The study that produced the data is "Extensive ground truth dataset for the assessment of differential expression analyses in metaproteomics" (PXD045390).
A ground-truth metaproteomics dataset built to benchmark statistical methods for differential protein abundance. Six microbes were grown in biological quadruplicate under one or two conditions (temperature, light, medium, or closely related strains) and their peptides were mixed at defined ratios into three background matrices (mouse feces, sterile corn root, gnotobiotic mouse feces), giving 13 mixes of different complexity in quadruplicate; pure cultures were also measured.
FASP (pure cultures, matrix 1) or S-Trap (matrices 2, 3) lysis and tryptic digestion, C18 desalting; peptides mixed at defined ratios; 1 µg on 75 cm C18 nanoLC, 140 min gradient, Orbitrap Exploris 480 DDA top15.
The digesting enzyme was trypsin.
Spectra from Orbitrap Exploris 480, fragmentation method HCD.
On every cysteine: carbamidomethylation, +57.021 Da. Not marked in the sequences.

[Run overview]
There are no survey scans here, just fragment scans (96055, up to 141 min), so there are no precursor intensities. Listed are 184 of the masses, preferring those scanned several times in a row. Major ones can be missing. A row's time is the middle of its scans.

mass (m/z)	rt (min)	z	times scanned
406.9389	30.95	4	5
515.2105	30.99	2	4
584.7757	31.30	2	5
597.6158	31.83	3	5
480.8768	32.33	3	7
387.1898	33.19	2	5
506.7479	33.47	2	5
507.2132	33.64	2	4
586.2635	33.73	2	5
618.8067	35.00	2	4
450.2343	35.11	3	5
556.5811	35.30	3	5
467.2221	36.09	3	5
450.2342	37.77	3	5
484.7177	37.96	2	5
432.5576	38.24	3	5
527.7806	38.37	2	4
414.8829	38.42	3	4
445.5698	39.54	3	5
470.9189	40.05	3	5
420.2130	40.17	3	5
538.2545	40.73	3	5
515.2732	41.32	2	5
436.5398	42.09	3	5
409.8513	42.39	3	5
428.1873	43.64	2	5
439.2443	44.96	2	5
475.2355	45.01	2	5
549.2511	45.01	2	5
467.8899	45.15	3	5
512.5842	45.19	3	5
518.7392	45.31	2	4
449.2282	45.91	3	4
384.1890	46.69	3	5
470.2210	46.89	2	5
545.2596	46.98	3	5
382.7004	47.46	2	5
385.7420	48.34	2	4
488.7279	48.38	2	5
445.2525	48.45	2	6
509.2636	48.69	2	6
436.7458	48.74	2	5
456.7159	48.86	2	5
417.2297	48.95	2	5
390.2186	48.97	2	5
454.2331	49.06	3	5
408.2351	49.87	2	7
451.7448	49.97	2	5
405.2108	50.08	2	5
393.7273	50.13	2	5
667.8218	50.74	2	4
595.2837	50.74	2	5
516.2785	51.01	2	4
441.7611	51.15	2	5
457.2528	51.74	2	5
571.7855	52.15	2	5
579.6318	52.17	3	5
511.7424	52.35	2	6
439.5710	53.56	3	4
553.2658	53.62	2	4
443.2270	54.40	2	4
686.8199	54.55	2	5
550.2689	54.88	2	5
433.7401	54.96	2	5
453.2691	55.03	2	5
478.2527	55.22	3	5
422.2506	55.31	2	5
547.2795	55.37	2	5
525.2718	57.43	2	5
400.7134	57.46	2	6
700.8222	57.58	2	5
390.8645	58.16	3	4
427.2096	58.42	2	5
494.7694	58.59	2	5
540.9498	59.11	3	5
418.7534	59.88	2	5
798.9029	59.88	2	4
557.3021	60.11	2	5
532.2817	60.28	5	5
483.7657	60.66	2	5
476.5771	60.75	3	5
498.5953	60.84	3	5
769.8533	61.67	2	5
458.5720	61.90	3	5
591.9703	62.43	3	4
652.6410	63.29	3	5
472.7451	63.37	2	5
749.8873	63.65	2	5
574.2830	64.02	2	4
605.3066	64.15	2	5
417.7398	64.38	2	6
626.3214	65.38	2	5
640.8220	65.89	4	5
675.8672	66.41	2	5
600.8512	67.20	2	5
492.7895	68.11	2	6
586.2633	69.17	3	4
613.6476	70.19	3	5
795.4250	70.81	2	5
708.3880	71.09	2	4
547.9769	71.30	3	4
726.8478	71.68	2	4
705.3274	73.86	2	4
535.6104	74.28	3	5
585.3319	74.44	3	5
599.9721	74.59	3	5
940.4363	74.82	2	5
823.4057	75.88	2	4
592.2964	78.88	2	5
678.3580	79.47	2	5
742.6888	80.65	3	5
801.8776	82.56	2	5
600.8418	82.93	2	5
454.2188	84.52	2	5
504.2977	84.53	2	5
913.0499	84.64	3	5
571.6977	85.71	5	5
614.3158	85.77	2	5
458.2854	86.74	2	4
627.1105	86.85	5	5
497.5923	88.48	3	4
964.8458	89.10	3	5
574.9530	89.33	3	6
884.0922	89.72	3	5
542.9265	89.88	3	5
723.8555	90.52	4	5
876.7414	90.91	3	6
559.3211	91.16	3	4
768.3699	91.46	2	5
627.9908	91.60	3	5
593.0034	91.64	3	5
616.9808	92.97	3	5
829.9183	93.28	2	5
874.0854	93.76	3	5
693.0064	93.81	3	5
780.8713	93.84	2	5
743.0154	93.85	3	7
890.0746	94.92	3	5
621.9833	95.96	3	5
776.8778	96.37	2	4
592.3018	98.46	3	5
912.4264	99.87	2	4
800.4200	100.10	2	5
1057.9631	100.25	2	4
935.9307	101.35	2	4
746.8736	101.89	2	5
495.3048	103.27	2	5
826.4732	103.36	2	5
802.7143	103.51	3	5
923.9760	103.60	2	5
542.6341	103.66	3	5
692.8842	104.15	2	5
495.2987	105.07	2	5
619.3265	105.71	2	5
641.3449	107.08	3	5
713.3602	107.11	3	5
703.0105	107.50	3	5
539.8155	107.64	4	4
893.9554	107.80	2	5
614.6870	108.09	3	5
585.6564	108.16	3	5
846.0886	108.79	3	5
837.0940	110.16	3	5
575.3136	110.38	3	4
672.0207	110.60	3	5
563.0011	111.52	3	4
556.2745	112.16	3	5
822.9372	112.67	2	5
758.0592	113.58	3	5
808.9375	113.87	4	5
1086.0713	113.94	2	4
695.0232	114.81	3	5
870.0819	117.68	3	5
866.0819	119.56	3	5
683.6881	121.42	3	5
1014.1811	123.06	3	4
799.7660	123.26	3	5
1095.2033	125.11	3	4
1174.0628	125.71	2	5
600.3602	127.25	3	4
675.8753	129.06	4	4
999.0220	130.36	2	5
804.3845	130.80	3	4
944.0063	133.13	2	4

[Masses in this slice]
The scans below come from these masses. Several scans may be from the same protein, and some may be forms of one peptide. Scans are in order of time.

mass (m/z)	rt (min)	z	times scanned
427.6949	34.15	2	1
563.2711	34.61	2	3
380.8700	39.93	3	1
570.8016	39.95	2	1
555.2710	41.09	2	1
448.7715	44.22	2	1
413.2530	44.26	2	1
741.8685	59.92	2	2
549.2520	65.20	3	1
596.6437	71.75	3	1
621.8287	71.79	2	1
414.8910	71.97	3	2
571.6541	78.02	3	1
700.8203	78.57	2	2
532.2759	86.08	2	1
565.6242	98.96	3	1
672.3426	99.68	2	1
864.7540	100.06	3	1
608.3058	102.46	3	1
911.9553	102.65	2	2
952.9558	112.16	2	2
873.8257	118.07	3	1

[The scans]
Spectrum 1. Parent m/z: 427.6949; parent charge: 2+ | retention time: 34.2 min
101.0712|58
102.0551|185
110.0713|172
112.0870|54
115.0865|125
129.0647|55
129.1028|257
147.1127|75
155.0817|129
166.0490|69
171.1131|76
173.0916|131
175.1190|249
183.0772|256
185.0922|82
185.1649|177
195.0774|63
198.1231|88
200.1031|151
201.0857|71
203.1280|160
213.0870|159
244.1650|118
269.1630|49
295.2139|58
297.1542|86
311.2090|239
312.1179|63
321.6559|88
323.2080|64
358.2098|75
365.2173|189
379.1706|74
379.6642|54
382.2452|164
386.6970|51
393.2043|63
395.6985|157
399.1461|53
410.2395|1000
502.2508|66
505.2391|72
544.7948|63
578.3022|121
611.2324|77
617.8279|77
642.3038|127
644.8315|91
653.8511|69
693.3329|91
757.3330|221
Peak annotations: 147.1127 = y1 +K, 244.1650 = y2 +P, 358.2098 = y3 +N, 505.2391 = y4 +M[+15.9949], 642.3038 = y5 +H, 321.6559 = y5^2+, 757.3330 = y6 +D, 379.1706 = y6^2+, 213.0870 = b2 +PD, 611.2324 = b5 +HM[+15.9949]N, 129.1028 = y1-H2O, 578.3022 = y5-CH4SO, 693.3329 = y6-CH4SO, 195.0774 = b2-H2O, 185.0922 = a2, 395.6985 = prec-CH4SO^2+, 399.1461 = int(HM[+15.9949]N), 110.0713 = imm H
Rank 1: PDHM[+15.9949]NPK
Certainty: 0.99
Also possible: -
Source protein: Glycine--tRNA ligase alpha subunit (glyQ, Q1MKR4, Rhizobium johnstonii)

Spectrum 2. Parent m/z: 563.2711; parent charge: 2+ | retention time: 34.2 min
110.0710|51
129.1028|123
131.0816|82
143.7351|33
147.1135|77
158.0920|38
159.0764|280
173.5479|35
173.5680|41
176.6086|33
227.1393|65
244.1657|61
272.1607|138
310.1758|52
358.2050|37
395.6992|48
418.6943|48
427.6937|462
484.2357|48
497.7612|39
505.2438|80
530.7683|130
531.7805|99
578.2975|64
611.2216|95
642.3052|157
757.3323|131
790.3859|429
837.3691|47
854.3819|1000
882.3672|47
Against scan 1, the neutral mass is about 271.15 Da heavier. The peaks in common include scan 1's y1, y2, y3, y4, y5 and y6. Moved by the same mass: that scan's b2 to 484.2357 (b5 here), b5 to 882.3672 (b8 here).
Peak annotations: 147.1135 = y1 +K, 244.1657 = y2 +P, 358.2050 = y3 +N, 505.2438 = y4 +M[+15.9949], 642.3052 = y5 +H, 757.3323 = y6 +D, 854.3819 = y7 +P, 427.6937 = y7^2+, 159.0764 = b2 +SA, 272.1607 = b3 +I, 484.2357 = b5 +PD, 882.3672 = b8 +HM[+15.9949]N, 129.1028 = y1-H2O, 227.1393 = y2-NH3, 790.3859 = y7-CH4SO, 837.3691 = y7-NH3, 418.6943 = y7-H2O^2+, 131.0816 = a2, 611.2216 = int(PDHM[+15.9949]N), 110.0710 = imm H
Rank 1: SAIPDHM[+15.9949]NPK
Certainty: 0.99
Also possible: -
Source protein: Glycine--tRNA ligase alpha subunit (glyQ, Q1MKR4, Rhizobium johnstonii)

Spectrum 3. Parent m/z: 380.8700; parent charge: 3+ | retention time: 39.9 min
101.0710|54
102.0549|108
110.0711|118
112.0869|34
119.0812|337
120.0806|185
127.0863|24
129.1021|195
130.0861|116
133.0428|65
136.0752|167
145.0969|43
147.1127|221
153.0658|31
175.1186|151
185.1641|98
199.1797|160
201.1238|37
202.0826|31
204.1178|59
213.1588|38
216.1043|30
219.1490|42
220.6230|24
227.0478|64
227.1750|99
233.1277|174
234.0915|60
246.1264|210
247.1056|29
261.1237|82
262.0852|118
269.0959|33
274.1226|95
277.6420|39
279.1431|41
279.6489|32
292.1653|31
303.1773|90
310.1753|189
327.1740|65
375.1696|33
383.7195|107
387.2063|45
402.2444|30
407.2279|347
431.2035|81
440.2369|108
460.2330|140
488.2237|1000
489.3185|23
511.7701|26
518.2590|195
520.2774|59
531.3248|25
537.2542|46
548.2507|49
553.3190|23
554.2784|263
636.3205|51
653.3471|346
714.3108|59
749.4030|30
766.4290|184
Peak annotations: 175.1186 = y1 +R, 303.1773 = y2 +Q, 440.2369 = y3 +H, 220.6230 = y3^2+, 554.2784 = y4 +N, 277.6420 = y4^2+, 653.3471 = y5 +V, 327.1740 = y5^2+, 766.4290 = y6 +L, 383.7195 = y6^2+, 520.2774 = y8^2+ +CL, 262.0852 = b2 +TC, 375.1696 = b3 +L, 537.2542 = y4-NH3, 636.3205 = y5-NH3, 749.4030 = y6-NH3, 234.0915 = a2, 387.2063 = int(CLL), 101.0710 = imm Q, 110.0711 = imm H, 112.0869 = imm R-NH3, 133.0428 = imm C(cam)
Rank 1: TCLLVNHQR
Certainty: 0.99
Also possible: -
Source protein: DeoR family regulator, represses eryR promoter (eryR, Q1M4Q1, Rhizobium johnstonii)

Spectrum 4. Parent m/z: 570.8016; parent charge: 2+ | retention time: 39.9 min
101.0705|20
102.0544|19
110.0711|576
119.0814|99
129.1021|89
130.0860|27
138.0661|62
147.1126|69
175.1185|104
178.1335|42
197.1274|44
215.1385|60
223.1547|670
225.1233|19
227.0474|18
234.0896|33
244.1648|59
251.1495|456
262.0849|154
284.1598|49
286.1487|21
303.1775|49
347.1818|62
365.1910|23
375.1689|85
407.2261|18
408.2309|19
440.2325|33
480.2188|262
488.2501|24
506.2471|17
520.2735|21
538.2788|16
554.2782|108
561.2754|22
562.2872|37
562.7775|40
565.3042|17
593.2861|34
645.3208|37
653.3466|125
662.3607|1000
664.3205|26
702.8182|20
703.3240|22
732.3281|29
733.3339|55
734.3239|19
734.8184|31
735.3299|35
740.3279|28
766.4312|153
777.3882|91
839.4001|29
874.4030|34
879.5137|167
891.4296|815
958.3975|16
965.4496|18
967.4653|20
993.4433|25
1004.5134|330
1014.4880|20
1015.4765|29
The same neutral mass as scan 3, at another charge and at about the same time. The peaks in common include scan 3's b3, y1, y2, y3, y4, y5, y6 and y8^2+.
Peak annotations: 175.1185 = y1 +R, 303.1775 = y2 +Q, 440.2325 = y3 +H, 554.2782 = y4 +N, 653.3466 = y5 +V, 766.4312 = y6 +L, 879.5137 = y7 +L, 520.2735 = y8^2+ +C, 262.0849 = b2 +TC, 375.1689 = b3 +L, 488.2501 = b4 +L, 286.1487 = y2-NH3, 234.0896 = a2, 562.2872 = prec-NH3^2+, 101.0705 = imm Q, 110.0711 = imm H
Rank 1: TCLLVNHQR
Certainty: 0.99
Also possible: -
Source protein: DeoR family regulator, represses eryR promoter (eryR, Q1M4Q1, Rhizobium johnstonii)
Another precursor seems to contribute: HINDPYVQR, 2+, precursor 571.29. Ions: 251.1495 = b2, 365.1910 = b3, 480.2188 = b4, 565.3042 = y4, 662.3607 = y5, 777.3882 = y6, 839.4001 = b7, 891.4296 = y7, 967.4653 = b8, 1004.5134 = y8

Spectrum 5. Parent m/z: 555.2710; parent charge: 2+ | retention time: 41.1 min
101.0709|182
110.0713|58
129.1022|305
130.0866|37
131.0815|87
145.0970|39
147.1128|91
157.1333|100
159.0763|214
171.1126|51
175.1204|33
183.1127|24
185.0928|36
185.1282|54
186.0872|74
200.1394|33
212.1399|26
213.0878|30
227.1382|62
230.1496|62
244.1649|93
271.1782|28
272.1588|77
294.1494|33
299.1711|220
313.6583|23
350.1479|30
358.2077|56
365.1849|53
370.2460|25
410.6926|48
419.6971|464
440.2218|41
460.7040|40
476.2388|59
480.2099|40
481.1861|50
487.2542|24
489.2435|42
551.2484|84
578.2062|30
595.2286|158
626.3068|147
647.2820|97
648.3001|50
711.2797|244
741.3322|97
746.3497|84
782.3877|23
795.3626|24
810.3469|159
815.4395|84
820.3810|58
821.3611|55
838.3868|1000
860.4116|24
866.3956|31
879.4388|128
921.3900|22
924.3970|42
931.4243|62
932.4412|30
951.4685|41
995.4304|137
Relative to scan 2, the neutral mass is about 16.00 Da lighter. Shared peaks include scan 2's b2, b3, y1, y2 and y3. Shifted by that mass, divided by the ion's charge: that scan's y4 to 489.2435, y5 to 626.3068, y6 to 741.3322, y7 to 838.3868, y7^2+ to 419.6971.
Peak annotations: 147.1128 = y1 +K, 244.1649 = y2 +P, 358.2077 = y3 +N, 489.2435 = y4 +M, 626.3068 = y5 +H, 313.6583 = y5^2+, 741.3322 = y6 +D, 838.3868 = y7 +P, 419.6971 = y7^2+, 951.4685 = y8 +I, 476.2388 = y8^2+, 159.0763 = b2 +SA, 272.1588 = b3 +I, 129.1022 = y1-H2O, 130.0866 = y1-NH3, 227.1382 = y2-NH3, 820.3810 = y7-H2O, 821.3611 = y7-NH3, 410.6926 = y7-H2O^2+, 131.0815 = a2, 157.1333 = int(AI-CO), 185.0928 = int(PD-CO), 185.1282 = int(AI), 213.0878 = int(PD), 350.1479 = int(PDH), 481.1861 = int(PDHM), 595.2286 = int(PDHMN), 110.0713 = imm H
Rank 1: SAIPDHMNPK
Certainty: 0.99
Also possible: -
Source protein: Glycine--tRNA ligase alpha subunit (glyQ, Q1MKR4, Rhizobium johnstonii)
Another precursor seems to contribute: IGQVCADAM[+15.9949]K, 2+, precursor 554.76. Ions: 171.1126 = b2, 294.1494 = y2, 299.1711 = b3, 365.1849 = y3, 480.2099 = y4, 551.2484 = y5, 711.2797 = y6, 810.3469 = y7, 995.4304 = y9

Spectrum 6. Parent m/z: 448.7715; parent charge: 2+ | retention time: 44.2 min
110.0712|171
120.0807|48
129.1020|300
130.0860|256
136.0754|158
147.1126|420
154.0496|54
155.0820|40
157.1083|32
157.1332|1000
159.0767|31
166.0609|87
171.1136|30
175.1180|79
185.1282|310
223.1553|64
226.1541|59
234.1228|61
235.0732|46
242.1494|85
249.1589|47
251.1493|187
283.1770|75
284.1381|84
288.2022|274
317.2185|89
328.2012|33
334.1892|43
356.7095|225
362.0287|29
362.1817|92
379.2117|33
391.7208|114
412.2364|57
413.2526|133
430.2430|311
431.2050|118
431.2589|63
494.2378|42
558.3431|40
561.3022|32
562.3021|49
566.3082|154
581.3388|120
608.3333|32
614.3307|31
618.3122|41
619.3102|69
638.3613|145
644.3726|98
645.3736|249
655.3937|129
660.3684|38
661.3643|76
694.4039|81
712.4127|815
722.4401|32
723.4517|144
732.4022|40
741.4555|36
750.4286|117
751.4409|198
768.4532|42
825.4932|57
Peak annotations: 147.1126 = y1 +K, 430.2430 = y3 +PW, 558.3431 = y4 +K, 655.3937 = y5 +P, 328.2012 = y5^2+, 712.4127 = y6 +G, 356.7095 = y6^2+, 825.4932 = y7 +L, 413.2526 = y7^2+, 185.1282 = b2 +AL, 242.1494 = b3 +G, 750.4286 = b7, 129.1020 = y1-H2O, 130.0860 = y1-NH3, 412.2364 = y3-H2O, 638.3613 = y5-NH3, 157.1332 = a2, 155.0820 = int(GP), 171.1136 = int(LG), 226.1541 = int(PK), 283.1770 = int(GPK), 284.1381 = int(PW)
Rank 1: ALGPKPWK
Certainty: 0.99
Also possible: -
Source protein: Glycine--tRNA ligase alpha subunit (glyQ, Q1MKR4, Rhizobium johnstonii)

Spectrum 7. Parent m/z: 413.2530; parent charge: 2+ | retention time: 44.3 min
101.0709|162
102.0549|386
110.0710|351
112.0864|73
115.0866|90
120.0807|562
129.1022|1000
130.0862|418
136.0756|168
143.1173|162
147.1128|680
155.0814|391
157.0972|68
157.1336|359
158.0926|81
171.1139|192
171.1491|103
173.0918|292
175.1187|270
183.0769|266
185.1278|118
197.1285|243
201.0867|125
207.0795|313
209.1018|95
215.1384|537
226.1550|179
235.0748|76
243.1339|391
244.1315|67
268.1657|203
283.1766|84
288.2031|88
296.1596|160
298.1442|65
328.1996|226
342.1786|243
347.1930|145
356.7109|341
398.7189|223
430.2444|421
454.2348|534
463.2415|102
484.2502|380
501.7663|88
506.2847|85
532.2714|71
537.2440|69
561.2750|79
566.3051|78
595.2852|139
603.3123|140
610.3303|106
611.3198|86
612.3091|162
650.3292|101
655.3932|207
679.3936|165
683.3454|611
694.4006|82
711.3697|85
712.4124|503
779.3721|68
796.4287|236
Relative to scan 6, this peptide measures about 71.04 Da lighter. The peaks in common include that scan's y1, y3, y5, y5^2+, y6 and y6^2+. Shifted by that mass: that scan's b3 to 171.1139 (b2 here), b7 to 679.3936 (b6 here).
Peak annotations: 147.1128 = y1 +K, 430.2444 = y3 +PW, 655.3932 = y5 +PK, 328.1996 = y5^2+, 712.4124 = y6 +G, 356.7109 = y6^2+, 171.1139 = b2 +LG, 268.1657 = b3 +P, 679.3936 = b6 +KPW, 129.1022 = y1-H2O, 130.0862 = y1-NH3, 143.1173 = a2, 283.1766 = int(GPK)
Rank 1: LGPKPWK
Certainty: 0.95
Also possible: -
Source protein: Glycine--tRNA ligase alpha subunit (glyQ, Q1MKR4, Rhizobium johnstonii)

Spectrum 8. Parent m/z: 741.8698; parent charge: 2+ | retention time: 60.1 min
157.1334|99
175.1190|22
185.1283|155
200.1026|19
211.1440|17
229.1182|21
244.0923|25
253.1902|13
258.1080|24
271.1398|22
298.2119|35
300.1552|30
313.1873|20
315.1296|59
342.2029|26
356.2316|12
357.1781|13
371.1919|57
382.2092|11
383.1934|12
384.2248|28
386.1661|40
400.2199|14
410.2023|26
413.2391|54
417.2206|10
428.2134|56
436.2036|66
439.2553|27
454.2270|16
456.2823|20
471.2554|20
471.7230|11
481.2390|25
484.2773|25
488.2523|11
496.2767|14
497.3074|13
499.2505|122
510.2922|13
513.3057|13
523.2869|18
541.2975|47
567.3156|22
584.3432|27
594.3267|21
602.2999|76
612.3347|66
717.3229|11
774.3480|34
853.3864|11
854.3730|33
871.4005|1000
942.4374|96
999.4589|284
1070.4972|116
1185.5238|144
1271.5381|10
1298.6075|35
Peak annotations: 175.1190 = y1 +R, 417.2206 = y3 +NQ, 488.2523 = y4 +A, 602.2999 = y5 +N, 717.3229 = y6 +D, 774.3480 = y7 +G, 871.4005 = y8 +P, 436.2036 = y8^2+, 942.4374 = y9 +A, 471.7230 = y9^2+, 999.4589 = y10 +G, 1070.4972 = y11 +A, 1185.5238 = y12 +D, 1298.6075 = y13 +L, 185.1283 = b2 +AL, 298.2119 = b3 +L, 413.2391 = b4 +D, 484.2773 = b5 +A, 541.2975 = b6 +G, 612.3347 = b7 +A, 853.3864 = y8-H2O, 854.3730 = y8-NH3, 523.2869 = b6-H2O, 594.3267 = b7-H2O, 157.1334 = a2, 456.2823 = a5, 513.3057 = a6, 584.3432 = a7, 200.1026 = int(AGA), 229.1182 = int(LD), 244.0923 = int(DAG), 300.1552 = int(LDA), 315.1296 = int(DAGA), 342.2029 = int(LLD), 357.1781 = int(LDAG)
Rank 1: ALLDAGAPGDNANQR
Certainty: 0.99
Also possible: -
Source protein: Glycine--tRNA ligase alpha subunit (glyQ, Q1MKR4, Rhizobium johnstonii)

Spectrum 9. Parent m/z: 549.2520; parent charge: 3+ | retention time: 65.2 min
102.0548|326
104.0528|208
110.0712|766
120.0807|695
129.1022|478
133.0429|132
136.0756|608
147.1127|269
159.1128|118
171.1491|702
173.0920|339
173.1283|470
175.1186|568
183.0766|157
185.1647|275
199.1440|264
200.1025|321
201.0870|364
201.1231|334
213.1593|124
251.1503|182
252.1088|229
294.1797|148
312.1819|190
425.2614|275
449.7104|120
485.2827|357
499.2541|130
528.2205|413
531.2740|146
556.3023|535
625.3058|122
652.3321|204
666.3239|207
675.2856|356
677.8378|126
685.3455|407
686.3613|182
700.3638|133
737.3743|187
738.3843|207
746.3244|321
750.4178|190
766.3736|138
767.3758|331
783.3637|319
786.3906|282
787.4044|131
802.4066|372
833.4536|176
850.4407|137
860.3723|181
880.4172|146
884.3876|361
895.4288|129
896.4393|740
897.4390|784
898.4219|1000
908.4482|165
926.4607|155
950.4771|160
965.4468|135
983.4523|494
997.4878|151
Peak annotations: 175.1186 = y1 +R, 425.2614 = y3 +LH, 556.3023 = y4 +M, 685.3455 = y5 +E, 786.3906 = y6 +T, 252.1088 = b2 +HN, 528.2205 = b4 +FE, 675.2856 = b5 +F, 746.3244 = b6 +A, 860.3723 = b7 +N, 102.0548 = imm E, 104.0528 = imm M, 110.0712 = imm H, 120.0807 = imm F
Rank 1: HNFEFANTEMLHR
Certainty: 0.90
Also possible: -
Source protein: Glycine--tRNA ligase alpha subunit (glyQ, Q1MKR4, Rhizobium johnstonii)

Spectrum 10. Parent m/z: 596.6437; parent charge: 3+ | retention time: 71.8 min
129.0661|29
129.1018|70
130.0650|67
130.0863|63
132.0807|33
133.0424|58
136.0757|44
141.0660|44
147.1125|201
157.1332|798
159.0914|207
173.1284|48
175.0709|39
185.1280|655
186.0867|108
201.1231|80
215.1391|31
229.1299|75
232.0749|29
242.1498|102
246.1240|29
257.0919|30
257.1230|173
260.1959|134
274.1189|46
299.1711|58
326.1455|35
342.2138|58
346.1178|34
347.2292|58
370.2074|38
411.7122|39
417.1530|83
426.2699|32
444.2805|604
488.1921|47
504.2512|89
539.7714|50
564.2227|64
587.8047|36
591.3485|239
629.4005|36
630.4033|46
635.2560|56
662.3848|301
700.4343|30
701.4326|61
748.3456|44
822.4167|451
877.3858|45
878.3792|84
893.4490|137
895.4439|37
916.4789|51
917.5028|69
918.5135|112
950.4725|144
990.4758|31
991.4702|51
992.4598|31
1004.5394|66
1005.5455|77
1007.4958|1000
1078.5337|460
Peak annotations: no ion series assigned
Rank 1: no peptide assigned
Several fragments fit a peptide of similar m/z: IAGGACAFPSIK, 2+, precursor 596.31. Ions: 147.1125 = y1, 185.1280 = b2, 242.1498 = b3, 260.1959 = y2, 299.1711 = b4, 347.2292 = y3, 370.2074 = b5, 444.2805 = y4, 591.3485 = y5, 662.3848 = y6, 748.3456 = b8, 822.4167 = y7, 893.4490 = y8, 950.4725 = y9, 1007.4958 = y10, 1078.5337 = y11

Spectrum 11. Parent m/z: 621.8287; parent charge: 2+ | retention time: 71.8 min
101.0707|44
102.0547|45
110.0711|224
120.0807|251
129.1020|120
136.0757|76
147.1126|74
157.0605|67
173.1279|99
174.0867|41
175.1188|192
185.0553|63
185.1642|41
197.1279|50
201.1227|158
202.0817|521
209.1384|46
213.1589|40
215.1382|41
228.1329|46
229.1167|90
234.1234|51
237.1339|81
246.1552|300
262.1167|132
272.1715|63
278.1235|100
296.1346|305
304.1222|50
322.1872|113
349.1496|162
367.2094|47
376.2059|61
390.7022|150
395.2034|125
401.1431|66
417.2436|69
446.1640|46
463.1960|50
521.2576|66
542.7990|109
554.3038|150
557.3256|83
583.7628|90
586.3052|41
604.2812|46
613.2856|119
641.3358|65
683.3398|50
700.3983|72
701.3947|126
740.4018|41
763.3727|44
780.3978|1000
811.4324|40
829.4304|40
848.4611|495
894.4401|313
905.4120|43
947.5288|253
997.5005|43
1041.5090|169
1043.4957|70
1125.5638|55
Peak annotations: 175.1188 = y1 +R, 246.1552 = y2 +A, 701.3947 = y6, 848.4611 = y7 +F, 947.5288 = y8 +V, 542.7990 = y9^2+ +H, 296.1346 = b3 +ASH, 395.2034 = b4 +V, 997.5005 = b9, 278.1235 = b3-H2O, 367.2094 = a4, 110.0711 = imm H, 120.0807 = imm F
Rank 1: ASHVFNLLDAR
Certainty: 0.90
Also possible: -
Source protein: Glycine--tRNA ligase alpha subunit (glyQ, Q1MKR4, Rhizobium johnstonii)

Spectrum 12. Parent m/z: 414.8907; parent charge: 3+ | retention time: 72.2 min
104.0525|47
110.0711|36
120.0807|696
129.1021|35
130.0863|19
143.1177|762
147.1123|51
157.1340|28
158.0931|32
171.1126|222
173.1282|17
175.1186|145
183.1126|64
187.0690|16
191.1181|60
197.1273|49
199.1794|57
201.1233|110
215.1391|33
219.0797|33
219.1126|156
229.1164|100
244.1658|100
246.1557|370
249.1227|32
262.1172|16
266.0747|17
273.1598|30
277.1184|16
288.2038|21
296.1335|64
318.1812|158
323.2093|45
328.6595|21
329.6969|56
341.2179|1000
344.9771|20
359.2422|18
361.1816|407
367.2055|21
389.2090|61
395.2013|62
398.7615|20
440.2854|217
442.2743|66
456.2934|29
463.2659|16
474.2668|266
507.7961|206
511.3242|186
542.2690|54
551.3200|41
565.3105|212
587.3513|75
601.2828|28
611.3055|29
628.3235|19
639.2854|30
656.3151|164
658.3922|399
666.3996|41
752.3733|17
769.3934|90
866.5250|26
Same neutral mass as scan 11, at another charge and at about the same time. The peaks in common include that scan's b3, b4, y1 and y2.
Peak annotations: 175.1186 = y1 +R, 246.1557 = y2 +A, 361.1816 = y3 +D, 474.2668 = y4 +L, 587.3513 = y5 +L, 296.1335 = b3 +ASH, 395.2013 = b4 +V, 542.2690 = b5 +F, 656.3151 = b6 +N, 328.6595 = b6^2+, 769.3934 = b7 +L, 158.0931 = y1-NH3, 639.2854 = b6-NH3, 752.3733 = b7-NH3, 367.2055 = a4, 110.0711 = imm H, 120.0807 = imm F
Rank 1: ASHVFNLLDAR
Certainty: 0.99
Also possible: -
Source protein: Glycine--tRNA ligase alpha subunit (glyQ, Q1MKR4, Rhizobium johnstonii)
Another precursor seems to contribute: GLFAVPPK, 2+, precursor 414.75. Ions: 147.1123 = y1, 171.1126 = b2, 244.1658 = y2, 318.1812 = b3, 341.2179 = y3, 440.2854 = y4, 511.3242 = y5, 658.3922 = y6

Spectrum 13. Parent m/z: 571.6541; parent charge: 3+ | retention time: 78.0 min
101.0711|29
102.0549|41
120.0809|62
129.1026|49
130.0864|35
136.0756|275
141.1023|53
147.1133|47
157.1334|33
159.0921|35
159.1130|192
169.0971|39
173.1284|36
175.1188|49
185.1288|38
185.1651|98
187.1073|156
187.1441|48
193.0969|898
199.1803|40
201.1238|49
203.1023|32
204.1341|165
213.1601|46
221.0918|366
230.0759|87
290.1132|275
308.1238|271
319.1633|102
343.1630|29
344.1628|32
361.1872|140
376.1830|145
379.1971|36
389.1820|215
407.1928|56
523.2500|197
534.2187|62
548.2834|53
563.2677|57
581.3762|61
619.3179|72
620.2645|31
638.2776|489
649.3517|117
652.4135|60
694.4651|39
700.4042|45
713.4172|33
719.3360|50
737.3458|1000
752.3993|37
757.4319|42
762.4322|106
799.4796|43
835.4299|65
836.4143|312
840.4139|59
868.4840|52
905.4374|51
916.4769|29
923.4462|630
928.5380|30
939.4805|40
Peak annotations: 175.1188 = y1 +R, 548.2834 = y4 +IME, 619.3179 = y5 +A, 581.3762 = b5, 694.4651 = b6 +I, 102.0549 = imm E
Rank 1: RPLTLITNNAAIMER
Certainty: 0.50
Also possible: -
Source protein: DeoR family regulator, represses eryR promoter (eryR, Q1M4Q1, Rhizobium johnstonii), if the peptide is right

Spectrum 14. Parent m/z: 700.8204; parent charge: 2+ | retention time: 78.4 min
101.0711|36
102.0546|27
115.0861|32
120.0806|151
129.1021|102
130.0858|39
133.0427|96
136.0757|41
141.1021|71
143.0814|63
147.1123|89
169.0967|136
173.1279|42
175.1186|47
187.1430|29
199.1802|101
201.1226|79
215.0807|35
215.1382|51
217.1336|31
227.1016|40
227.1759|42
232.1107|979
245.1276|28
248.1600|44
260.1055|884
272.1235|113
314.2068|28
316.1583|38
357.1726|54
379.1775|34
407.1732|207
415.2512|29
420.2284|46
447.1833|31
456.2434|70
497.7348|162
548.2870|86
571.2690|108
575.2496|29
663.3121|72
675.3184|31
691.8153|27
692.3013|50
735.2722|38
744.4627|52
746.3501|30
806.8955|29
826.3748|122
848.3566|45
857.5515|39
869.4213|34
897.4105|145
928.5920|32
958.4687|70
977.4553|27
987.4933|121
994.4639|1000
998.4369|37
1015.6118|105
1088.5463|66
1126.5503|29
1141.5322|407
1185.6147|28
Peak annotations: 147.1123 = y1 +K, 420.2284 = y3 +CI, 548.2870 = y4 +Q, 663.3121 = y5 +D, 826.3748 = y6 +Y, 897.4105 = y7 +A, 994.4639 = y8 +P, 497.7348 = y8^2+, 1141.5322 = y9 +F, 571.2690 = y9^2+, 260.1055 = b2 +CV, 407.1732 = b3 +F, 129.1021 = y1-H2O, 130.0858 = y1-NH3, 133.0427 = a1, 232.1107 = a2, 379.1775 = a3, 691.8153 = prec-H2O^2+, 692.3013 = prec-NH3^2+, 141.1021 = int(PA-CO), 169.0967 = int(PA), 217.1336 = int(FP-CO), 245.1276 = int(FP), 447.1833 = int(PAYD), 735.2722 = int(PAYDQC), 101.0711 = imm Q, 120.0806 = imm F, 136.0757 = imm Y
Rank 1: CVFPAYDQCIK
Certainty: 0.99
Also possible: -
Source protein: Glycine--tRNA ligase alpha subunit (glyQ, Q1MKR4, Rhizobium johnstonii)

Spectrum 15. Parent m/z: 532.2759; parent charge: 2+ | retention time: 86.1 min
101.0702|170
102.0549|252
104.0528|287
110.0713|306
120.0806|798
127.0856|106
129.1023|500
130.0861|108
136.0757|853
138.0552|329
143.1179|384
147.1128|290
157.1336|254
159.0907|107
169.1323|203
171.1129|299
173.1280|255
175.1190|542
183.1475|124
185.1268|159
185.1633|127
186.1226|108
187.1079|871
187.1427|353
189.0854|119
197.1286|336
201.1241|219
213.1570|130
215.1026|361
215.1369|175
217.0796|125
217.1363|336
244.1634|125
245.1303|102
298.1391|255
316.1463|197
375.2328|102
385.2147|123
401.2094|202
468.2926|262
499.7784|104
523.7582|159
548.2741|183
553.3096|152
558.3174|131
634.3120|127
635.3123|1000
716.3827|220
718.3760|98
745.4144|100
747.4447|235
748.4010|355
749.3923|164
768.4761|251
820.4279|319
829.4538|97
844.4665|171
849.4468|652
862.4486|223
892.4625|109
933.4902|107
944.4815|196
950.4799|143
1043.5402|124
Peak annotations: 175.1190 = y1 +R, 401.2094 = y3 +PE, 548.2741 = y4 +F, 635.3123 = y5 +S, 748.4010 = y6 +L, 849.4468 = y7 +T, 215.1026 = b2 +DV, 316.1463 = b3 +T, 298.1391 = b3-H2O, 187.1079 = a2, 523.7582 = prec-NH3^2+, 102.0549 = imm E, 120.0806 = imm F
Rank 1: DVTLSFPER
Certainty: 0.99
Also possible: -
Source protein: Phosphate import ATP-binding protein PstB 2 (pstB2, Q1MIN0, Rhizobium johnstonii)

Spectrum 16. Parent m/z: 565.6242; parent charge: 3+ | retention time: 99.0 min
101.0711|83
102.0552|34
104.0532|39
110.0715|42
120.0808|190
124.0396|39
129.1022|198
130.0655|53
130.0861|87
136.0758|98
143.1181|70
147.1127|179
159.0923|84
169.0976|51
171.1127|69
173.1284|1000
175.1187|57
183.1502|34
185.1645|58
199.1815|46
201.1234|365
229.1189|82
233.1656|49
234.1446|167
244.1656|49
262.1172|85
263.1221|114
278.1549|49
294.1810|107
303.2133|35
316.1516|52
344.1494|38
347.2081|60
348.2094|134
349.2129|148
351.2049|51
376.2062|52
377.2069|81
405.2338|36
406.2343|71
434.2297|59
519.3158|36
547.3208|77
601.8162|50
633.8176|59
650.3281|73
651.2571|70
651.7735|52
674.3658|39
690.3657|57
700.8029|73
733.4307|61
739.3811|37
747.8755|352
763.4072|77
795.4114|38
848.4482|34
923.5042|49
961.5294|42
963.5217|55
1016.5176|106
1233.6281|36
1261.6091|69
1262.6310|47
Peak annotations: 147.1127 = y1 +K, 234.1446 = y2 +S, 923.5042 = y8, 633.8176 = y11^2+ +DDL, 690.3657 = y12^2+ +L, 747.8755 = y13^2+ +D, 201.1234 = b2 +TV, 316.1516 = b3 +D, 1261.6091 = b11, 129.1022 = y1-H2O, 130.0861 = y1-NH3, 173.1284 = a2, 229.1189 = int(DL), 120.0808 = imm F
Rank 1: TVDLDDLADRFTVSK
Certainty: 0.99
Also possible: -
Source protein: DeoR family regulator, represses eryR promoter (eryR, Q1M4Q1, Rhizobium johnstonii)

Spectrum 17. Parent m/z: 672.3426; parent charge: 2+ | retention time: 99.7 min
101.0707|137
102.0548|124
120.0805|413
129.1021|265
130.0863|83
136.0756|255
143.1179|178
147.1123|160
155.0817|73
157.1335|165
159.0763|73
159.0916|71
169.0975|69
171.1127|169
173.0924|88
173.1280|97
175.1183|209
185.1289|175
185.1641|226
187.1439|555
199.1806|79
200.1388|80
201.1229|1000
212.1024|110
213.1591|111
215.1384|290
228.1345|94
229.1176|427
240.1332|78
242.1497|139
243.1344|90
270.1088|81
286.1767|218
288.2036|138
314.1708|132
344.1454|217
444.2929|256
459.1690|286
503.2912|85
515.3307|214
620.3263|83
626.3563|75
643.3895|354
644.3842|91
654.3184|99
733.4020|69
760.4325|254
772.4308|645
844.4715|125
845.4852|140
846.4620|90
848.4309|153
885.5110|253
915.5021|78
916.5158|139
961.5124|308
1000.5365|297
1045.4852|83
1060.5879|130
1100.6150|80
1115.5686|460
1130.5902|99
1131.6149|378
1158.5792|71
Peak annotations: 175.1183 = y1 +R, 288.2036 = y2 +L, 444.2929 = y4 +GV, 515.3307 = y5 +A, 643.3895 = y6 +Q, 772.4308 = y7 +E, 885.5110 = y8 +L, 1000.5365 = y9 +D, 1115.5686 = y10 +D, 229.1176 = b2 +DL, 344.1454 = b3 +D, 459.1690 = b4 +D, 626.3563 = y6-NH3, 201.1229 = a2, 228.1345 = int(AGV), 101.0707 = imm Q, 102.0548 = imm E
Rank 1: DLDDLEQAGVLR
Certainty: 0.99
Also possible: -
Source protein: DeoR family regulator, represses eryR promoter (eryR, Q1M4Q1, Rhizobium johnstonii)

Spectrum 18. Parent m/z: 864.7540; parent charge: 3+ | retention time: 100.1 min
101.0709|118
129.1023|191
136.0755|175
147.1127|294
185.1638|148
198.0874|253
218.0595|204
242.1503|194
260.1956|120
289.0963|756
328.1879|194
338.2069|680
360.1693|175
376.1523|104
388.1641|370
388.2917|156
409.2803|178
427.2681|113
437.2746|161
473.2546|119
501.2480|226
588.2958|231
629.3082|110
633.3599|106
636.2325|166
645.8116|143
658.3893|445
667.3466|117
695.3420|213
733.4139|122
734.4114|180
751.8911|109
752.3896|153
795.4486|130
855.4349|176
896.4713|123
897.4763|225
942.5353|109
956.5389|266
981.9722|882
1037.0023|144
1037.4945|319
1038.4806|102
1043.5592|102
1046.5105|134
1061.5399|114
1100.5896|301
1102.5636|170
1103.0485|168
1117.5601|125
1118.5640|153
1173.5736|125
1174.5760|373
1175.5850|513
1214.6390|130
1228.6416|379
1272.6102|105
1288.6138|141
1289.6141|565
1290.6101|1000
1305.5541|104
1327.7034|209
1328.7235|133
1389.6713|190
Peak annotations: 658.3893 = y6, 795.4486 = y7 +H, 1043.5592 = y9 +TF, 1100.5896 = y10 +G, 1228.6416 = y12 +GA, 1327.7034 = y13 +V, 981.9722 = y18^2+, 218.0595 = b2 +GC, 289.0963 = b3 +A, 388.1641 = b4 +V, 501.2480 = b5 +L, 629.3082 = b6 +Q, 1037.0023 = y19-H2O^2+, 1037.4945 = y19-NH3^2+, 360.1693 = a4, 473.2546 = a5, 376.1523 = int(PYD), 636.2325 = int(PYDME), 101.0709 = imm Q, 136.0755 = imm Y
Rank 1: GCAVLQPYDMEVGAGTFHPATTLR via the M+1 peak
Certainty: 0.90
Also possible: -
Source protein: Glycine--tRNA ligase alpha subunit (glyQ, Q1MKR4, Rhizobium johnstonii)

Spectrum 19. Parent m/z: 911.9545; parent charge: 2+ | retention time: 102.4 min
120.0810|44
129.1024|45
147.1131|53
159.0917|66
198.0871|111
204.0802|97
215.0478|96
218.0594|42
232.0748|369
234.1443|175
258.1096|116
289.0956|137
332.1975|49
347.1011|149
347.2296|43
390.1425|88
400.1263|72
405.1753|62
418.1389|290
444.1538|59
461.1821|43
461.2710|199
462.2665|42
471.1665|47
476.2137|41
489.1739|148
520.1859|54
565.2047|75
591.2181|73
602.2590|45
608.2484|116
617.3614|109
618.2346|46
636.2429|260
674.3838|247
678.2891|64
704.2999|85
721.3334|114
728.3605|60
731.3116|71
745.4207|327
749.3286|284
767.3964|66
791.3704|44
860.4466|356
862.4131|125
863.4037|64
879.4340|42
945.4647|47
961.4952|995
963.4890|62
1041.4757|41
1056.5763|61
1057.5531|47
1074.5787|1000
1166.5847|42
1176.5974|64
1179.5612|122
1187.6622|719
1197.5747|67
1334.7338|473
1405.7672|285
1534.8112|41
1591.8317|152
Peak annotations: 147.1131 = y1 +K, 234.1443 = y2 +S, 347.2296 = y3 +L, 461.2710 = y4 +N, 617.3614 = y6 +GV, 674.3838 = y7 +G, 745.4207 = y8 +A, 860.4466 = y9 +D, 961.4952 = y10 +T, 1074.5787 = y11 +L, 1187.6622 = y12 +L, 1334.7338 = y13 +F, 1405.7672 = y14 +A, 1534.8112 = y15 +E, 1591.8317 = y16 +G, 232.0748 = b2 +AC, 289.0956 = b3 +G, 418.1389 = b4 +E, 489.1739 = b5 +A, 636.2429 = b6 +F, 749.3286 = b7 +L, 862.4131 = b8 +L, 129.1024 = y1-H2O, 1056.5763 = y11-H2O, 1057.5531 = y11-NH3, 400.1263 = b4-H2O, 471.1665 = b5-H2O, 618.2346 = b6-H2O, 731.3116 = b7-H2O, 204.0802 = a2, 390.1425 = a4, 461.1821 = a5, 608.2484 = a6, 721.3334 = a7, 218.0594 = int(CG), 258.1096 = int(GEA), 332.1975 = int(AFL), 347.1011 = int(CGE), 405.1753 = int(GEAF), 120.0810 = imm F
Rank 1: ACGEAFLLTDAGGVNLSK
Certainty: 0.99
Also possible: -
Source protein: Glycine--tRNA ligase alpha subunit (glyQ, Q1MKR4, Rhizobium johnstonii)

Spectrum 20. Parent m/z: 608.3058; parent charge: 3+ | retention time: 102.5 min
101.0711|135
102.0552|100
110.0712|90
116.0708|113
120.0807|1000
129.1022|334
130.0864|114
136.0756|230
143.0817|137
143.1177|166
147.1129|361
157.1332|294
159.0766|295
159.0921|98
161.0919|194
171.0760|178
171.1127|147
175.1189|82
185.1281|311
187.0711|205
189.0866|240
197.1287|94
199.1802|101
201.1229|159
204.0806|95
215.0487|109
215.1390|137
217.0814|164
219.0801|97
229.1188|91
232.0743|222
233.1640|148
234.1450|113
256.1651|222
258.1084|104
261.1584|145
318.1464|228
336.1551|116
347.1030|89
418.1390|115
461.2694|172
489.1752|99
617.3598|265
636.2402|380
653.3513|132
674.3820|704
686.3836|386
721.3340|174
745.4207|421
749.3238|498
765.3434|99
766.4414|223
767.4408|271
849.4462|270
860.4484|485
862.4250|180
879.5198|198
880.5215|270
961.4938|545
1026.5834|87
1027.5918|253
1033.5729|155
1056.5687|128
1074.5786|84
The same neutral mass as scan 19, at another charge and at about the same time. Shared peaks include scan 19's y2, y4, y6, y7, y8, y9, y10 and y11.
Peak annotations: 147.1129 = y1 +K, 234.1450 = y2 +S, 461.2694 = y4 +NL, 617.3598 = y6 +GV, 674.3820 = y7 +G, 745.4207 = y8 +A, 860.4484 = y9 +D, 961.4938 = y10 +T, 1074.5786 = y11 +L, 232.0743 = b2 +AC, 418.1390 = b4 +GE, 489.1752 = b5 +A, 636.2402 = b6 +F, 749.3238 = b7 +L, 129.1022 = y1-H2O, 130.0864 = y1-NH3, 1056.5687 = y11-H2O, 204.0806 = a2, 721.3340 = a7, 159.0766 = int(GE-CO), 187.0711 = int(GE), 197.1287 = int(LT-H2O), 201.1229 = int(LS), 215.1390 = int(LT), 217.0814 = int(TD), 233.1640 = int(FL-CO), 258.1084 = int(GEA), 261.1584 = int(FL), 347.1030 = int(CGE), 102.0552 = imm E, 120.0807 = imm F
Rank 1: ACGEAFLLTDAGGVNLSK
Certainty: 0.99
Also possible: -
Source protein: Glycine--tRNA ligase alpha subunit (glyQ, Q1MKR4, Rhizobium johnstonii)
Another precursor seems to contribute: STFLIETLYK, 2+, precursor 607.84. Ions: 189.0866 = b2, 336.1551 = b3, 653.3513 = y5, 879.5198 = y7, 1026.5834 = y8

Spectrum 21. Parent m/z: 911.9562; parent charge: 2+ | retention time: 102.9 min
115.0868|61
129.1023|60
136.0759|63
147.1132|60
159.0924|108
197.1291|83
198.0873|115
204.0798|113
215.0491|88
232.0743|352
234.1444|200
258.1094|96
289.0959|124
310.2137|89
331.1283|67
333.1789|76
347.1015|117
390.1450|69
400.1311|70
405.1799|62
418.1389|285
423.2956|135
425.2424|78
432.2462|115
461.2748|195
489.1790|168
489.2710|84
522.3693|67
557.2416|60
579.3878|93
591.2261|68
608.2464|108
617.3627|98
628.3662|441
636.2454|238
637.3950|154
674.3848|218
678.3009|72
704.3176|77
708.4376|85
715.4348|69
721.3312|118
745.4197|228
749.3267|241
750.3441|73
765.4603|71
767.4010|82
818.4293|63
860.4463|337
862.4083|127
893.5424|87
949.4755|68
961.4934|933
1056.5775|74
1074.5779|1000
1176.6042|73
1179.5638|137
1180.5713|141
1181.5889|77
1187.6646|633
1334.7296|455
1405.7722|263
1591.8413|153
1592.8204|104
Same neutral mass as scan 20, in a different charge state and at about the same time. The peaks in common include that scan's y2, y4, y6, y7, y8, y9, y10 and y11.
Peak annotations: 147.1132 = y1 +K, 234.1444 = y2 +S, 461.2748 = y4 +NL, 617.3627 = y6 +GV, 674.3848 = y7 +G, 745.4197 = y8 +A, 860.4463 = y9 +D, 961.4934 = y10 +T, 1074.5779 = y11 +L, 1187.6646 = y12 +L, 1334.7296 = y13 +F, 1405.7722 = y14 +A, 1591.8413 = y16 +GE, 232.0743 = b2 +AC, 289.0959 = b3 +G, 418.1389 = b4 +E, 489.1790 = b5 +A, 636.2454 = b6 +F, 749.3267 = b7 +L, 862.4083 = b8 +L, 129.1023 = y1-H2O, 1056.5775 = y11-H2O, 400.1311 = b4-H2O, 204.0798 = a2, 390.1450 = a4, 608.2464 = a6, 721.3312 = a7, 258.1094 = int(GEA), 347.1015 = int(CGE), 405.1799 = int(GEAF)
Rank 1: ACGEAFLLTDAGGVNLSK
Certainty: 0.99
Also possible: -
Source protein: Glycine--tRNA ligase alpha subunit (glyQ, Q1MKR4, Rhizobium johnstonii)

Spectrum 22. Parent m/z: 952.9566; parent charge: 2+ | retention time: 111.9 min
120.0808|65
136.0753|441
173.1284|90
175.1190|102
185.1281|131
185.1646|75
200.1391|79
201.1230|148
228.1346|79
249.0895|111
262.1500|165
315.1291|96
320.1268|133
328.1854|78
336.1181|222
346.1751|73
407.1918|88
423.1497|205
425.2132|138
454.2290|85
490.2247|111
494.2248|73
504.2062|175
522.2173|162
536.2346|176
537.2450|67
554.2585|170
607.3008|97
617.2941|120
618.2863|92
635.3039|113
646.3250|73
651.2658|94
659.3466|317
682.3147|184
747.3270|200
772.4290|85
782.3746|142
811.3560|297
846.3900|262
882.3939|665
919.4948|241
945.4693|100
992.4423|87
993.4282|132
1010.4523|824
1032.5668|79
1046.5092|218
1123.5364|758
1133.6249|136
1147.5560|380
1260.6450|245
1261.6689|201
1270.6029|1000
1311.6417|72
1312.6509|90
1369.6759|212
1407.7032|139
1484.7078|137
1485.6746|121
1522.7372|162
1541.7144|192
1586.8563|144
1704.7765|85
Peak annotations: 175.1190 = y1 +R, 262.1500 = y2 +S, 425.2132 = y3 +Y, 554.2585 = y4 +E, 682.3147 = y5 +Q, 811.3560 = y6 +E, 882.3939 = y7 +A, 1010.4523 = y8 +Q, 1123.5364 = y9 +L, 1270.6029 = y10 +F, 1369.6759 = y11 +V, 1484.7078 = y12 +D, 1541.7144 = y13 +G, 1704.7765 = y14 +Y, 201.1230 = b2 +IS, 536.2346 = b5 +YGD, 635.3039 = b6 +V, 782.3746 = b7 +F, 992.4423 = y8-H2O, 993.4282 = y8-NH3, 346.1751 = b3-H2O, 617.2941 = b6-H2O, 173.1284 = a2, 336.1181 = int(YGD), 423.1497 = int(SYGD), 120.0808 = imm F, 136.0753 = imm Y
Rank 1: ISYGDVFLQAEQEYSR
Certainty: 0.99
Also possible: -
Source protein: Glycine--tRNA ligase alpha subunit (glyQ, Q1MKR4, Rhizobium johnstonii)
Another precursor seems to contribute: LAAQDFLTTVVEQDNNK, 2+, precursor 953.48. Ions: 185.1281 = b2, 490.2247 = y4, 618.2863 = y5, 747.3270 = y6, 846.3900 = y7, 1046.5092 = y9, 1147.5560 = y10, 1260.6450 = y11, 1407.7032 = y12, 1522.7372 = y13

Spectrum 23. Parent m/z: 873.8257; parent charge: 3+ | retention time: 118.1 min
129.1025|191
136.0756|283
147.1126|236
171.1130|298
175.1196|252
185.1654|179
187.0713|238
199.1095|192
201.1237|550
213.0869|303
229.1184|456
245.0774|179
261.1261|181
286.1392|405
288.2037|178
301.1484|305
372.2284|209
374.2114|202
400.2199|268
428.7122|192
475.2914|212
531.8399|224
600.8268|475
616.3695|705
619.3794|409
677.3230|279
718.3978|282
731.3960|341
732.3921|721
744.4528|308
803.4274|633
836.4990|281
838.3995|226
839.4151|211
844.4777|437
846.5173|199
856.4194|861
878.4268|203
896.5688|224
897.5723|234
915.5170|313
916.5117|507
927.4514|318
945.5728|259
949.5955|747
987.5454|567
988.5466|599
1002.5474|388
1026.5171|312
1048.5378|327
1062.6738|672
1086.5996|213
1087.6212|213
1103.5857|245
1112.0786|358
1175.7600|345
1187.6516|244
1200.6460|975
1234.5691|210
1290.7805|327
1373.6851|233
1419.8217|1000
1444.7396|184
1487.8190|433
Peak annotations: 147.1126 = y1 +K, 616.3695 = y6, 731.3960 = y7 +D, 844.4777 = y8 +L, 915.5170 = y9 +A, 1002.5474 = y10 +S, 1103.5857 = y11 +T, 1200.6460 = y12 +P, 600.8268 = y12^2+, 171.1130 = b2 +AV, 836.4990 = b8, 949.5955 = b9 +L, 475.2914 = b9^2+, 1062.6738 = b10 +L, 531.8399 = b10^2+, 1175.7600 = b11 +L, 1290.7805 = b12 +D, 1419.8217 = b13 +E, 129.1025 = y1-H2O, 201.1237 = y2-NH3, 286.1392 = int(PTS)
Rank 1: AVALRPEVLLLDEPTSALDPISTAK
Certainty: 0.99
Also possible: -
Source protein: Phosphate import ATP-binding protein PstB 2 (pstB2, Q1MIN0, Rhizobium johnstonii)
Another precursor seems to contribute: VSNVYNPATGEVQATVALASVEELR, 3+, precursor 873.12. Ions: 175.1196 = y1, 288.2037 = y2, 301.1484 = b3, 400.2199 = b4, 677.3230 = b6, 732.3921 = y6, 803.4274 = y7, 916.5117 = y8, 987.5454 = y9

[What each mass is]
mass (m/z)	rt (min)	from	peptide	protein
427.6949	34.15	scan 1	PDHM[+15.9949]NPK	glyQ
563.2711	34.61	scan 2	SAIPDHM[+15.9949]NPK	glyQ
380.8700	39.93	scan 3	TCLLVNHQR	eryR
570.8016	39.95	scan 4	TCLLVNHQR	eryR
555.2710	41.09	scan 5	SAIPDHMNPK	glyQ
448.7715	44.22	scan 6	ALGPKPWK	glyQ
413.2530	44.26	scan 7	LGPKPWK	glyQ
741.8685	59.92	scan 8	ALLDAGAPGDNANQR	glyQ
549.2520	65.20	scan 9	HNFEFANTEMLHR	glyQ
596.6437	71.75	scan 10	unassigned	-
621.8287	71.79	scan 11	ASHVFNLLDAR	glyQ
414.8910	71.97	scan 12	ASHVFNLLDAR	glyQ
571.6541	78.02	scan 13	RPLTLITNNAAIMER (uncertain)	eryR, if the peptide is right
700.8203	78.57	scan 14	CVFPAYDQCIK	glyQ
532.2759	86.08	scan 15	DVTLSFPER	pstB2
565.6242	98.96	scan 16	TVDLDDLADRFTVSK	eryR
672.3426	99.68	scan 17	DLDDLEQAGVLR	eryR
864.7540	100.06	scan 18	GCAVLQPYDMEVGAGTFHPATTLR via the M+1 peak	glyQ
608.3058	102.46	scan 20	ACGEAFLLTDAGGVNLSK	glyQ
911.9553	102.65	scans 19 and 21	ACGEAFLLTDAGGVNLSK	glyQ
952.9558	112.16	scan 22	ISYGDVFLQAEQEYSR	glyQ
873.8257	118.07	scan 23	AVALRPEVLLLDEPTSALDPISTAK	pstB2

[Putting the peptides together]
- Scans 1, 2, 5, 6, 7, 8, 9, 11, 12, 14, 18, 19, 20, 21 and 22: 11 peptides of Glycine--tRNA ligase alpha subunit (glyQ, Q1MKR4, Rhizobium johnstonii). These scans cover residues 2-11, 29-60, 199-227, 238-252, 256-277 and 298-315 of its 318 residues.
- Scans 3, 4, 16 and 17: 3 peptides of DeoR family regulator, represses eryR promoter (eryR, Q1M4Q1, Rhizobium johnstonii). These scans cover residues 19-33, 39-50 and 202-210 of its 258 residues. Scan 13 may belong here too.
- Scans 15 and 23: 2 peptides of Phosphate import ATP-binding protein PstB 2 (pstB2, Q1MIN0, Rhizobium johnstonii). These scans cover residues 39-47 and 178-202 of its 268 residues.